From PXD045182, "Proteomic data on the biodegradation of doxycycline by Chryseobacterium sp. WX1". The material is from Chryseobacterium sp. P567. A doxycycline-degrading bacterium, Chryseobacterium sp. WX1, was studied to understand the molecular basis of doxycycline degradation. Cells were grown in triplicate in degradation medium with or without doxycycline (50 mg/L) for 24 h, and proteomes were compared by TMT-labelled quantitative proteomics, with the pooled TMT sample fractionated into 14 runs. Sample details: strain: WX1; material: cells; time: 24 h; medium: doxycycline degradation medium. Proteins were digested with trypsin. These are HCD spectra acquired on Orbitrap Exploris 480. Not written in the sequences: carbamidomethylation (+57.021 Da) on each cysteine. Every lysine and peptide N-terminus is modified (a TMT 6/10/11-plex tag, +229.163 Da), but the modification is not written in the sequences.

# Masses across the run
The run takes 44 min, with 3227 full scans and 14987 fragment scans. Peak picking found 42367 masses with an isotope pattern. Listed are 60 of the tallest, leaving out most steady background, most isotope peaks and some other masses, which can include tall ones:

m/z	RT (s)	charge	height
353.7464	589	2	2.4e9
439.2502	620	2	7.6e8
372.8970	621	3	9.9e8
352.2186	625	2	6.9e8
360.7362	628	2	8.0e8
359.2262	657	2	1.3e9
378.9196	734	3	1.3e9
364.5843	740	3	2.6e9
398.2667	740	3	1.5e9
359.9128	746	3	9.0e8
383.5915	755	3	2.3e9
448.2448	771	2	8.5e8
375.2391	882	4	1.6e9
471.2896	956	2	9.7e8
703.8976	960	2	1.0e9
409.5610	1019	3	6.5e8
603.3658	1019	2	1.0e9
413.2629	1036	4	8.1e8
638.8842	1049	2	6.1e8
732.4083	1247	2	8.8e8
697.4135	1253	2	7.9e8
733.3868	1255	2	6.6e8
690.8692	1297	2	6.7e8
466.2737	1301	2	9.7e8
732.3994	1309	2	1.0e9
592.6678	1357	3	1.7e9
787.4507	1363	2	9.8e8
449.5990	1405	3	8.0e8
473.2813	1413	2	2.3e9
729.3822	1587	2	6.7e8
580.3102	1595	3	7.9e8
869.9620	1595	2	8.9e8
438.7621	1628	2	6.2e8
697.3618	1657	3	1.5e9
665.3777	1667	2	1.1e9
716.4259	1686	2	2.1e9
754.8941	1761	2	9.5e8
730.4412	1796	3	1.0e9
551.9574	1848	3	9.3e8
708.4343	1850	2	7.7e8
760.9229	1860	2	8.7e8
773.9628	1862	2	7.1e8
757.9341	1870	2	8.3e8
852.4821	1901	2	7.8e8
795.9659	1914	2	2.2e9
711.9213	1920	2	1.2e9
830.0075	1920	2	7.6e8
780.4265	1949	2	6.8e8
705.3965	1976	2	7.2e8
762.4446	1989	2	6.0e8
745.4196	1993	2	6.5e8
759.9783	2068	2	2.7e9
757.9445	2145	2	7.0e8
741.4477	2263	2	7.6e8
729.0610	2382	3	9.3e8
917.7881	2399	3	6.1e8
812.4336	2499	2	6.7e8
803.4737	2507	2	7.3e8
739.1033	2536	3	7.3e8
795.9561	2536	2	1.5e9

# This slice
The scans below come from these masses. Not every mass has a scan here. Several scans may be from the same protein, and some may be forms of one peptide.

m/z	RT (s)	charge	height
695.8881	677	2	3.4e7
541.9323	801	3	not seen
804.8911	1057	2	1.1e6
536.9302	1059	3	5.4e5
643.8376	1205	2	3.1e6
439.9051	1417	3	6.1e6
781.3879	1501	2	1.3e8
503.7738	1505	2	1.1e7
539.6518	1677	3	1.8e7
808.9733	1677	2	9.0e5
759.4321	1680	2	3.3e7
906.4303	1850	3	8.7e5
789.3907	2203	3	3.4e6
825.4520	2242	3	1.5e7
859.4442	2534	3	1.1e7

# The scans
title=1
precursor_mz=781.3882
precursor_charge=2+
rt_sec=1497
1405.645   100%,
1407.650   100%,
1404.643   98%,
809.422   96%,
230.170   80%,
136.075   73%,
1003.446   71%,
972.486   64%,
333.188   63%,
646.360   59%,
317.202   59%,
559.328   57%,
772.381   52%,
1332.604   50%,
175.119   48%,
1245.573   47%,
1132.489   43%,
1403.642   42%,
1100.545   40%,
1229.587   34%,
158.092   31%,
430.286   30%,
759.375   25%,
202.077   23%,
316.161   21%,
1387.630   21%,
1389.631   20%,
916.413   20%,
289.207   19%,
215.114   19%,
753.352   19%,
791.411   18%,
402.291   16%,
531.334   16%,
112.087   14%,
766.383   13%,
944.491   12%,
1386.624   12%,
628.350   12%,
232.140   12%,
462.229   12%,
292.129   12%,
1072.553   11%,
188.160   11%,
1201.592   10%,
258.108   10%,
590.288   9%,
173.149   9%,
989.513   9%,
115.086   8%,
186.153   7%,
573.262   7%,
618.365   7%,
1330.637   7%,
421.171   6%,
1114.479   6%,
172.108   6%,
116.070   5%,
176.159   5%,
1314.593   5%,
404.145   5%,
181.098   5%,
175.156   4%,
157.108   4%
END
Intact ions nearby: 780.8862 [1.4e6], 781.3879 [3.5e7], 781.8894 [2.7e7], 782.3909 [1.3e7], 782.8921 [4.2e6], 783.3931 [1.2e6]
Match: SLESYYQETGR
How sure: 0.99
Fragment assignments: y1 (175.119) | y2 (232.140) | y3 (333.188) | y4 (462.229) | y5 (590.288) | y6 (753.352) | y7 (916.413) | y8 (1003.446) | y9 (1132.489) | y10 (1245.573) | b1 (317.202) | b2 (430.286) | b3 (559.328) | b4 (646.360) | b5 (809.422) | b6 (972.486) | b7 (1100.545) | b8 (1229.587) | b9 (1330.637) | y1-H2O (157.108) | y1-NH3 (158.092) | y2-NH3 (215.114) | y3-NH3 (316.161) | y5-NH3 (573.262) | y9-H2O (1114.479) | b4-H2O (628.350) | b5-H2O (791.411) | a1 (289.207) | a2 (402.291) | a3 (531.334) | a4 (618.365) | a6 (944.491) | a7 (1072.553) | a8 (1201.592) | p-H2O++ (772.381) | int(QE) (258.108) | int(YQ) (292.129) | int(YQE) (421.171) | imm(R-NH3) (112.087) | imm(Y) (136.075) | whole tag (230.170)

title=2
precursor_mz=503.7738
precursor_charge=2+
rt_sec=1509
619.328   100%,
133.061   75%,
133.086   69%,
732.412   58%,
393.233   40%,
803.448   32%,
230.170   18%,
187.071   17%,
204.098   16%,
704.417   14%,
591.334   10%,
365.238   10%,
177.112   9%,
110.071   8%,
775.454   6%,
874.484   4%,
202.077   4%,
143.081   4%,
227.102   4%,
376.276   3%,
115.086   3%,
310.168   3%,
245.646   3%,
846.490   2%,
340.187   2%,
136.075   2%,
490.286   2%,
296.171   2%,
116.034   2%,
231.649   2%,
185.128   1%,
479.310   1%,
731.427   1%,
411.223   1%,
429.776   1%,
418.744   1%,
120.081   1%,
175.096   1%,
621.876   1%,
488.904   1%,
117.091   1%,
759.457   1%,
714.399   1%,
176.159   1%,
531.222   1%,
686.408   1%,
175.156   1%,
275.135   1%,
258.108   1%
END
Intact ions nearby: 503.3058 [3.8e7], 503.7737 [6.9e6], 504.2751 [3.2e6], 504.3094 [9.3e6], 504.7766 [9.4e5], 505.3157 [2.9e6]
Match: YPEIAAN
How sure: 0.99
Fragment assignments: y1 (133.061) | y2 (204.098) | y3 (275.135) | b1 (393.233) | b2 (490.286) | b3 (619.328) | b4 (732.412) | b5 (803.448) | b6 (874.484) | y1-NH3 (116.034) | y2-NH3 (187.071) | y3-NH3 (258.108) | b4-H2O (714.399) | a1 (365.238) | a3 (591.334) | a4 (704.417) | a5 (775.454) | a6 (846.490) | int(AA-CO) (115.086) | int(AA) (143.081) | int(IA) (185.128) | int(PE) (227.102) | int(PEI) (340.187) | int(PEIA) (411.223) | imm(Y) (136.075) | whole tag (230.170)

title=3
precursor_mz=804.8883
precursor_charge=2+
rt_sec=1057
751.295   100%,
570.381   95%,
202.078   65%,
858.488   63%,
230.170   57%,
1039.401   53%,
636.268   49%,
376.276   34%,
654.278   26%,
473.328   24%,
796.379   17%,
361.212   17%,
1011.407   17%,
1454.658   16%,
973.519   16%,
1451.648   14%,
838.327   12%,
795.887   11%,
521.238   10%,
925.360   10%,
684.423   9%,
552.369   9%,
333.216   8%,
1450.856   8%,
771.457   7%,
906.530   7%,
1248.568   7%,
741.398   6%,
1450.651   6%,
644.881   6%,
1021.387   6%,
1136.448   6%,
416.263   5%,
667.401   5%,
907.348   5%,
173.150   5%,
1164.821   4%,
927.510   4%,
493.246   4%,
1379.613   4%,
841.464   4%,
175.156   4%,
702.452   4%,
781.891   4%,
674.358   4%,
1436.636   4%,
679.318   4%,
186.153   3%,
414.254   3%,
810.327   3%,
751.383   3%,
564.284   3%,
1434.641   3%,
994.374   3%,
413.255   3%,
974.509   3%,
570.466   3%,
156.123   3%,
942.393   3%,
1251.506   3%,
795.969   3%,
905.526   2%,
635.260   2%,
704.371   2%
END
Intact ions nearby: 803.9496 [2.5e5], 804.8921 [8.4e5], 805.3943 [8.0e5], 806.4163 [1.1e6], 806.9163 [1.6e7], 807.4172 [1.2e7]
Match: MCDN[+0.9840]SSNPPK
How sure: 0.99
Fragment assignments: y1 (376.276) | y2 (473.328) | y3 (570.381) | y4 (684.423) | y5 (771.457) | y6 (858.488) | y7 (973.519) | y9 (1248.568) | b1 (361.212) | b2 (521.238) | b3 (636.268) | b4 (751.295) | b5 (838.327) | b6 (925.360) | b7 (1039.401) | b8 (1136.448) | y3-H2O (552.369) | y4-NH3 (667.401) | y6-NH3 (841.464) | b6-H2O (907.348) | b7-H2O (1021.387) | a1 (333.216) | a2 (493.246) | a5 (810.327) | a7 (1011.407) | p-H2O++ (795.887) | p-NH3++ (796.379) | whole tag (230.170)

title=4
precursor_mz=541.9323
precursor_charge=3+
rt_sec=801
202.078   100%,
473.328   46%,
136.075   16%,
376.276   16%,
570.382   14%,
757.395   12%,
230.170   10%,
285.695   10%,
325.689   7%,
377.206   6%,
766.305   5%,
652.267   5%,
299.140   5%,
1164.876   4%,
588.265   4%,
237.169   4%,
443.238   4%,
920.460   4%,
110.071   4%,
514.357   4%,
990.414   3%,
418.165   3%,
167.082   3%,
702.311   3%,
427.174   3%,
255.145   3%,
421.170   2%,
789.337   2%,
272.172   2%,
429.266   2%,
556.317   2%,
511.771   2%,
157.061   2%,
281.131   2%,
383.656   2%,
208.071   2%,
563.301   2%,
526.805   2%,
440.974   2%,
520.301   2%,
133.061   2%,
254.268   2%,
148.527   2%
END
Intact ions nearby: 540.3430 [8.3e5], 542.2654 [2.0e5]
Compared with scan 3, this peptide measures about 15.01 Da heavier. Recurring here: that scan's y1, y2 and y3. Shifted by that mass: scan 3's b4 to 766.305.
Match: M[+15.9949]CDNSSNPPK
How sure: 0.99
Fragment assignments: y1 (376.276) | y2 (473.328) | y2++ (237.169) | y3 (570.382) | y3++ (285.695) | b1 (377.206) | b3 (652.267) | b4 (766.305) | b3-CH4SO (588.265) | b4-CH4SO (702.311) | b5-CH4SO (789.337) | b7-CH4SO (990.414) | whole tag (230.170)

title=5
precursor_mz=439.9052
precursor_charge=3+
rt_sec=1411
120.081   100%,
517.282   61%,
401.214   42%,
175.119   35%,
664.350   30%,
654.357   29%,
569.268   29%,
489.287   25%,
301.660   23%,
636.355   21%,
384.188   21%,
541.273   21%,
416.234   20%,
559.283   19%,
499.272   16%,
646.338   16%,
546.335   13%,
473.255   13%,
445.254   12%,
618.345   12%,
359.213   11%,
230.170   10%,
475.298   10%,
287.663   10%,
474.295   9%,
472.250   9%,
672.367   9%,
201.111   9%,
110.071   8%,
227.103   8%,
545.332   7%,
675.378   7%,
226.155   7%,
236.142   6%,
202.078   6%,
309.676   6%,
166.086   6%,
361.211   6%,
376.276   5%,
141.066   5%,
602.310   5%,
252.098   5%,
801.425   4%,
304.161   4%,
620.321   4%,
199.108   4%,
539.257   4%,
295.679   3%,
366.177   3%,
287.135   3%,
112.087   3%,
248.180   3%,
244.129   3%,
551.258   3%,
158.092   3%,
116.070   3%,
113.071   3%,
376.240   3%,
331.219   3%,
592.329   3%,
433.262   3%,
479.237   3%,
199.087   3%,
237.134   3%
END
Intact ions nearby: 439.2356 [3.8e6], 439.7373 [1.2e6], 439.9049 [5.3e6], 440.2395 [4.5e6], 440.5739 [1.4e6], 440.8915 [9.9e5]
Match: EGTFIS[-18.0106]APER
How sure: 0.80
Fragment assignments: y1 (175.119) | y2 (304.161) | y3 (401.214) | y3++ (201.111) | y4 (472.250) | y5 (541.273) | y6 (654.357) | y7 (801.425) | b1 (359.213) | b2 (416.234) | b3 (517.282) | b4 (664.350) | y1-NH3 (158.092) | y2-NH3 (287.135) | y3-NH3 (384.188) | b3-H2O (499.272) | b4-H2O (646.338) | a1 (331.219) | a3 (489.287) | a4 (636.355) | int(S[-18.0106]A-CO) (113.071) | int(S[-18.0106]A) (141.066) | int(PE-CO) (199.108) | int(PE) (227.103) | imm(R-NH3) (112.087) | imm(F) (120.081) | whole tag (230.170)

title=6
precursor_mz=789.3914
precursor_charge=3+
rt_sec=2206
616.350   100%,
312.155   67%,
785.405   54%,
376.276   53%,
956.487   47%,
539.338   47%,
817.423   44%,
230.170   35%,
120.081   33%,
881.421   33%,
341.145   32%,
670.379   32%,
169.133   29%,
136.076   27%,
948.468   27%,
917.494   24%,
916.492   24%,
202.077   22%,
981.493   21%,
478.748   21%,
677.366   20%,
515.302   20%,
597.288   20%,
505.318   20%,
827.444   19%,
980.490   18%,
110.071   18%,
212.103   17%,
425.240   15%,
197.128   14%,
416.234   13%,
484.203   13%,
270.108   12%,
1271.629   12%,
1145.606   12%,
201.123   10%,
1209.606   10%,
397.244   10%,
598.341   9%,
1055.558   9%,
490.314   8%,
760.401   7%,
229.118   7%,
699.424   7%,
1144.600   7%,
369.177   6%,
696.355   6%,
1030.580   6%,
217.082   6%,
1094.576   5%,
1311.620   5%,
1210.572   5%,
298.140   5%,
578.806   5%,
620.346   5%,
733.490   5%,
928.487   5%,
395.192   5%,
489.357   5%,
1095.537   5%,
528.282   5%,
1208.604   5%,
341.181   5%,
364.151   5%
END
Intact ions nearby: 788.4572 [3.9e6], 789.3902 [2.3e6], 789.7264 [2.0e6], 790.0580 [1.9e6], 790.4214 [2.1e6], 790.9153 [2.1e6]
Match: ADVTPNEVTDFYN[+0.9840]MYK
How sure: 0.99
Fragment assignments: y1 (376.276) | y2 (539.338) | y3 (670.379) | y4 (785.405) | y5 (948.468) | y6 (1095.537) | y7 (1210.572) | y8 (1311.620) | b2 (416.234) | b3 (515.302) | b4 (616.350) | b6 (827.444) | b7 (956.487) | b8 (1055.558) | b10 (1271.629) | b4-H2O (598.341) | a7 (928.487) | int(VT) (201.123) | int(PN) (212.103) | int(TD) (217.082) | int(EV) (229.118) | int(PNE) (341.145) | int(TDF) (364.151) | imm(F) (120.081) | imm(Y) (136.076) | whole tag (230.170)

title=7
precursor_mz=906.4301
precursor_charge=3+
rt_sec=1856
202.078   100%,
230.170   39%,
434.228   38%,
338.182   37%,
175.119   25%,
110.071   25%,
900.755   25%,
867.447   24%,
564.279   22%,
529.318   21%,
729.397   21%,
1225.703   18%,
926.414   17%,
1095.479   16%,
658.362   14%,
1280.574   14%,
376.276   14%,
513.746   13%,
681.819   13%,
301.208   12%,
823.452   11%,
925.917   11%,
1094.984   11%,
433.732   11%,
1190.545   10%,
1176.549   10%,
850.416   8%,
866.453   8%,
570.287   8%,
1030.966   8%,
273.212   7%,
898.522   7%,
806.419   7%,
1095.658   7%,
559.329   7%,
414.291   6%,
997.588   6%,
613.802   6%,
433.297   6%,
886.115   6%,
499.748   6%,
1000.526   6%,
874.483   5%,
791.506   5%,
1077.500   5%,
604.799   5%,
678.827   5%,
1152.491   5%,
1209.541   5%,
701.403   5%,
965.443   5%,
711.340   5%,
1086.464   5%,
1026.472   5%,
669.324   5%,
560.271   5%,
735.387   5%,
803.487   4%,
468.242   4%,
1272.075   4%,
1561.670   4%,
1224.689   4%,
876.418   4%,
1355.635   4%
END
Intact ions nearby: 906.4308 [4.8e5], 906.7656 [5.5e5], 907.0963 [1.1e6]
Match: AIDEAHCISEWGHDFRPEYR
How sure: 0.99
Fragment assignments: y1 (175.119) | y2 (338.182) | y4 (564.279) | y6 (867.447) | y6++ (434.228) | y8++ (560.271) | y9 (1176.549) | y10++ (681.819) | y14++ (926.414) | y17++ (1094.984) | y18++ (1152.491) | b1 (301.208) | b2 (414.291) | b3 (529.318) | b4 (658.362) | b5 (729.397) | b6 (866.453) | b6++ (433.732) | b7 (1026.472) | b7++ (513.746) | b8++ (570.287) | b9++ (613.802) | b10 (1355.635) | b14++ (925.917) | b16++ (1077.500) | b18++ (1190.545) | b19++ (1272.075) | y6-NH3 (850.416) | y7-NH3 (965.443) | y12-NH3 (1561.670) | y17-NH3++ (1086.464) | b9-H2O++ (604.799) | b10-H2O++ (669.324) | a1 (273.212) | a5 (701.403) | p-NH3+++ (900.755) | imm(H) (110.071) | whole tag (230.170) | y17++ isotope (1095.479)

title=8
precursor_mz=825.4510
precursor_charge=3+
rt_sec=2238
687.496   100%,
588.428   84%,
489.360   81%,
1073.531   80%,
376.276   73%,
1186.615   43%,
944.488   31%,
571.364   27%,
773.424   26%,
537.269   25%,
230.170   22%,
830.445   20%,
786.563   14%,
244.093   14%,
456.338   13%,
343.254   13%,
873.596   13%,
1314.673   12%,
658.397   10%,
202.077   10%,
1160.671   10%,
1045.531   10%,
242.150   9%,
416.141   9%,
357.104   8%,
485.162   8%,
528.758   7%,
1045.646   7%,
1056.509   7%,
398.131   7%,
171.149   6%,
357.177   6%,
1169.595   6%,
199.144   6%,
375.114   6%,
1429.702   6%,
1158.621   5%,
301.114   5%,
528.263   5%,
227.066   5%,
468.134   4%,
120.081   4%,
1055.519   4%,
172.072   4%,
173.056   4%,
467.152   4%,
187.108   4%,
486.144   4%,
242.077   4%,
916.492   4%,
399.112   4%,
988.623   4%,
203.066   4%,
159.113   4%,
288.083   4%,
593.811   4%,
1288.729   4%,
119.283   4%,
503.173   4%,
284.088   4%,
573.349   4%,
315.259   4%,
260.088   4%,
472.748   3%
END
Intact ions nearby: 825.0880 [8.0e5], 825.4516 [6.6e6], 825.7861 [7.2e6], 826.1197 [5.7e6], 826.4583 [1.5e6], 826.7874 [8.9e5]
Match: ILDSN[+0.9840]GNELQDGDSVVVIK
How sure: 0.99
Fragment assignments: y1 (376.276) | y2 (489.360) | y3 (588.428) | y4 (687.496) | y5 (786.563) | y6 (873.596) | y7 (988.623) | y8 (1045.646) | y9 (1160.671) | y10 (1288.729) | b1 (343.254) | b2 (456.338) | b3 (571.364) | b4 (658.397) | b5 (773.424) | b6 (830.445) | b7 (944.488) | b8 (1073.531) | b9 (1186.615) | b10 (1314.673) | b11 (1429.702) | b8-H2O (1055.519) | b8-NH3 (1056.509) | b9-NH3 (1169.595) | a1 (315.259) | a7 (916.492) | a8 (1045.531) | a9 (1158.621) | int(SV-CO) (159.113) | int(VV-CO) (171.149) | int(GN) (172.072) | int(N[+0.9840]G) (173.056) | int(SV) (187.108) | int(VV) (199.144) | int(DS) (203.066) | int(SN[+0.9840]G-H2O) (242.077) | int(LQ) (242.150) | int(NE) (244.093) | int(SN[+0.9840]G) (260.088) | int(DGD) (288.083) | int(GNE) (301.114) | int(NEL) (357.177) | int(DSN[+0.9840]G) (375.114) | int(N[+0.9840]GNE) (416.141) | whole tag (230.170)

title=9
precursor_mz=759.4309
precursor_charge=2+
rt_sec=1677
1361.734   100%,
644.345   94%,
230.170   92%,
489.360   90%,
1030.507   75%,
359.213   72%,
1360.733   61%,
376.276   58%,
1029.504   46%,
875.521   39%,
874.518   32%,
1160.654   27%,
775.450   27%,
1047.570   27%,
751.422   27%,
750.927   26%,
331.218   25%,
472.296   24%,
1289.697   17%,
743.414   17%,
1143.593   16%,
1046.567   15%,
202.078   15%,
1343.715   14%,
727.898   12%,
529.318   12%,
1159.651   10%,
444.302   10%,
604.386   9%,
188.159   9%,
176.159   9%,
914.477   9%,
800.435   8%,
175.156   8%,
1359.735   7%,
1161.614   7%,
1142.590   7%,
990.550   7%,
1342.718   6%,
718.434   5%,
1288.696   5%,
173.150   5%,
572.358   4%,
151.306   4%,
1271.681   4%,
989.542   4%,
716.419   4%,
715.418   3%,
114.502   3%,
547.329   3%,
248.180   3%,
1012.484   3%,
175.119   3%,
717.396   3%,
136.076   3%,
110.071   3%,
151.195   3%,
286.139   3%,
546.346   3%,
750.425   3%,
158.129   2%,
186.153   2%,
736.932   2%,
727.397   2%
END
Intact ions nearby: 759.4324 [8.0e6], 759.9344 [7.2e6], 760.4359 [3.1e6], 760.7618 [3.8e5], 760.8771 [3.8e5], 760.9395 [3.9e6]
Match: ELGDVGNDIK
How sure: 0.99
Fragment assignments: y1 (376.276) | y2 (489.360) | y3 (604.386) | y4 (718.434) | y5 (775.450) | y6 (874.518) | y7 (989.542) | y8 (1046.567) | y9 (1159.651) | b1 (359.213) | b2 (472.296) | b3 (529.318) | b4 (644.345) | b5 (743.414) | b6 (800.435) | b7 (914.477) | b8 (1029.504) | b9 (1142.590) | b8-NH3 (1012.484) | a1 (331.218) | a2 (444.302) | a5 (715.418) | p-H2O++ (750.425) | int(LGD) (286.139) | whole tag (230.170)

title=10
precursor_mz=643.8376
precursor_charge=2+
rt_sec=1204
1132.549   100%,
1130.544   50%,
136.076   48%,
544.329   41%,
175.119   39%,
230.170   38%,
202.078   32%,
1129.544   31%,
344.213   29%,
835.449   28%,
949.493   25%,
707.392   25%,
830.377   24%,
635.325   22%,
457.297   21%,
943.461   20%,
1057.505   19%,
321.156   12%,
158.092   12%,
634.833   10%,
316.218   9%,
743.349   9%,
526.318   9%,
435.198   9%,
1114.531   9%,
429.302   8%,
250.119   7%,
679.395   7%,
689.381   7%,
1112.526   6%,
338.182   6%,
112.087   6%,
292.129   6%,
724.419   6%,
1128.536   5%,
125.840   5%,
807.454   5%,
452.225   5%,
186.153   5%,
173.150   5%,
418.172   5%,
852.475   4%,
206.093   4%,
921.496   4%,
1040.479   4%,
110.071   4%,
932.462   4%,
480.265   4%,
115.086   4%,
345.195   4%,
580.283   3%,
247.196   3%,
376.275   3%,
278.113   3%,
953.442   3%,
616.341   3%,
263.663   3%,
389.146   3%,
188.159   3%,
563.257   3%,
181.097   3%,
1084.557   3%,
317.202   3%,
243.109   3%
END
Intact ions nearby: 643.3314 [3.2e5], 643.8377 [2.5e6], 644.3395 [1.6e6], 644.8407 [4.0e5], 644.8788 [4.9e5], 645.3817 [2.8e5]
Match: NLSYQNYR
How sure: 0.99
Fragment assignments: y1 (175.119) | y2 (338.182) | y3 (452.225) | y4 (580.283) | y5 (743.349) | y6 (830.377) | y7 (943.461) | b1 (344.213) | b2 (457.297) | b3 (544.329) | b4 (707.392) | b5 (835.449) | b6 (949.493) | y1-NH3 (158.092) | y2-NH3 (321.156) | y3-NH3 (435.198) | y4-NH3 (563.257) | b3-H2O (526.318) | b4-H2O (689.381) | b6-NH3 (932.462) | a1 (316.218) | a2 (429.302) | a4 (679.395) | a5 (807.454) | a6 (921.496) | p-H2O++ (634.833) | p-NH3++ (635.325) | int(QN) (243.109) | int(NY-CO) (250.119) | int(NY) (278.113) | int(YQ) (292.129) | imm(R-NH3) (112.087) | imm(Y) (136.076) | whole tag (230.170)

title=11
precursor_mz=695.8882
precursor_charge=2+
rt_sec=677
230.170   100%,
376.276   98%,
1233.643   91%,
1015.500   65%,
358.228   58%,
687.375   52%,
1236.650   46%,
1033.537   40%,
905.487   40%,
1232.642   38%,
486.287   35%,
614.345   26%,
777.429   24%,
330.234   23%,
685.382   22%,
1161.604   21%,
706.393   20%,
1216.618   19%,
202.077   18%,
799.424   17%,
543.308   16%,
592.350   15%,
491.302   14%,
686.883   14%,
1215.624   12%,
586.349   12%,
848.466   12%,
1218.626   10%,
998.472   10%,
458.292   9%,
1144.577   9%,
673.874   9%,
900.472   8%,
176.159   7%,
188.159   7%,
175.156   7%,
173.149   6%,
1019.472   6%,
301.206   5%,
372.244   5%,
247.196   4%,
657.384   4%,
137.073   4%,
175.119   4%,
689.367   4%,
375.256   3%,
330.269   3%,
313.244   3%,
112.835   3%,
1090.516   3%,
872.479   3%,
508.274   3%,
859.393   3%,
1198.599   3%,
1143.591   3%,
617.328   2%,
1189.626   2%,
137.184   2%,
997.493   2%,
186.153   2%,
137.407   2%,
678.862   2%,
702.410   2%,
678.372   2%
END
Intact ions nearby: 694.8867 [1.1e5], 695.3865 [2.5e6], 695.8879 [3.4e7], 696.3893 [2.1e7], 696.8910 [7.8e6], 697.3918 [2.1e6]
Match: QQGAANTDK
How sure: 0.99
Fragment assignments: y1 (376.276) | y2 (491.302) | y3 (592.350) | y4 (706.393) | y5 (777.429) | y6 (848.466) | y7 (905.487) | y8 (1033.537) | b1 (358.228) | b2 (486.287) | b3 (543.308) | b4 (614.345) | b5 (685.382) | b6 (799.424) | b7 (900.472) | b8 (1015.500) | y4-NH3 (689.367) | y8-H2O++ (508.274) | b8-H2O (997.493) | b8-NH3 (998.472) | a1 (330.234) | a2 (458.292) | a4 (586.349) | a5 (657.384) | a7 (872.479) | p-H2O++ (686.883) | p-NH3++ (687.375) | whole tag (230.170)

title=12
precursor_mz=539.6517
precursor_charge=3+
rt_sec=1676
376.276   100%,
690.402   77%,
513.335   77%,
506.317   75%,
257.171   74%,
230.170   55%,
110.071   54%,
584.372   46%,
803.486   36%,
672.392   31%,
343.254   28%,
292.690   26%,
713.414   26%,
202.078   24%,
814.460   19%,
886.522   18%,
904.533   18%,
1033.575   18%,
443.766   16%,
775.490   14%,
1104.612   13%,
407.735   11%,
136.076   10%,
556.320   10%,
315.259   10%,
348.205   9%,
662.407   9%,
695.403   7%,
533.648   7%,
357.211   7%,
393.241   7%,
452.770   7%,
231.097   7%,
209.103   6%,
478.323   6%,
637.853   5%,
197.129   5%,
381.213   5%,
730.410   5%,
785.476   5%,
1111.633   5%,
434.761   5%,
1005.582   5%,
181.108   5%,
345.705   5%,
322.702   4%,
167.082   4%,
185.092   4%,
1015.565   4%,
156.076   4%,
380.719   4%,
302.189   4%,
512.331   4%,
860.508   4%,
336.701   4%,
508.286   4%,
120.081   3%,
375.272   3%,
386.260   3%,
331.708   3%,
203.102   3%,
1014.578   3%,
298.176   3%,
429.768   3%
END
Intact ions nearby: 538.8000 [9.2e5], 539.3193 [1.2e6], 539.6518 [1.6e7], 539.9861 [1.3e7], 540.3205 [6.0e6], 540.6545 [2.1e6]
Match: IYPSLTEAHK
How sure: 0.99
Fragment assignments: y1 (376.276) | y2 (513.335) | y2++ (257.171) | y3 (584.372) | y3++ (292.690) | y4 (713.414) | y4++ (357.211) | y5 (814.460) | y5++ (407.735) | y7 (1014.578) | y8 (1111.633) | y8++ (556.320) | y9++ (637.853) | b1 (343.254) | b2 (506.317) | b4 (690.402) | b5 (803.486) | b6 (904.533) | b7 (1033.575) | b8 (1104.612) | y4-H2O (695.403) | y4-H2O++ (348.205) | b4-H2O (672.392) | b5-H2O (785.476) | b6-H2O (886.522) | b7-H2O (1015.565) | a1 (315.259) | a2 (478.323) | a4 (662.407) | a5 (775.490) | a7 (1005.582) | p-H2O+++ (533.648) | int(PS-H2O) (167.082) | int(AH-CO) (181.108) | int(PS) (185.092) | int(TE-CO) (203.102) | int(AH) (209.103) | int(TE) (231.097) | int(PSL) (298.176) | imm(H) (110.071) | imm(Y) (136.076) | whole tag (230.170)

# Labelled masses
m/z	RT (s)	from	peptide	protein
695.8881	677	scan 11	QQGAANTDK	Peptidylprolyl isomerase (A0A411DQT4)
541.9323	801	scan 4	M[+15.9949]CDNSSNPPK	recQ
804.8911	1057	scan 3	MCDN[+0.9840]SSNPPK	recQ
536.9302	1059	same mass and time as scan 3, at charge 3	MCDN[+0.9840]SSNPPK	recQ
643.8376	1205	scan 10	NLSYQNYR	Carboxypeptidase regulatory-like domain-containing protein (A0A411DRC8)
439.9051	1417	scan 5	EGTFIS[-18.0106]APER (uncertain)	rpsD, if the peptide is right
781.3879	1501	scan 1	SLESYYQETGR	recQ
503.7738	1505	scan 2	YPEIAAN	Carboxypeptidase regulatory-like domain-containing protein (A0A411DRC8)
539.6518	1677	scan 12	IYPSLTEAHK	Peptidylprolyl isomerase (A0A411DQT4)
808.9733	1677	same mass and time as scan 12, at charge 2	IYPSLTEAHK	Peptidylprolyl isomerase (A0A411DQT4)
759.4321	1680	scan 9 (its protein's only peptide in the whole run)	ELGDVGNDIK	YncE family protein (A0A411DNP5) (rests on one peptide)
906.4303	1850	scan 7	AIDEAHCISEWGHDFRPEYR	recQ
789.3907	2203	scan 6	ADVTPNEVTDFYN[+0.9840]MYK	Peptidylprolyl isomerase (A0A411DQT4)
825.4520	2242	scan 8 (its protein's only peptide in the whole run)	ILDSN[+0.9840]GNELQDGDSVVVIK	Phosphonoacetate hydrolase (A0A1N7QPE7) (rests on one peptide)
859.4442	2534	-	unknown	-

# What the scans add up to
- Scans 1, 3, 4 and 7: 3 peptides of DNA helicase RecQ (recQ, A0A5R9PSX4, Chryseobacterium indologenes). These scans cover residues 142-161, 314-324 and 400-409 of its 734 residues.
- Scans 2 and 10: 2 peptides of Carboxypeptidase regulatory-like domain-containing protein (EU348_17620, A0A411DRC8, Chryseobacterium indologenes). These scans cover residues 196-202 and 488-495 of its 958 residues.
- Scans 6, 11 and 12: 3 peptides of Peptidylprolyl isomerase (EU348_16520, A0A411DQT4, Chryseobacterium indologenes). These scans cover residues 59-67, 155-170 and 187-196 of its 455 residues.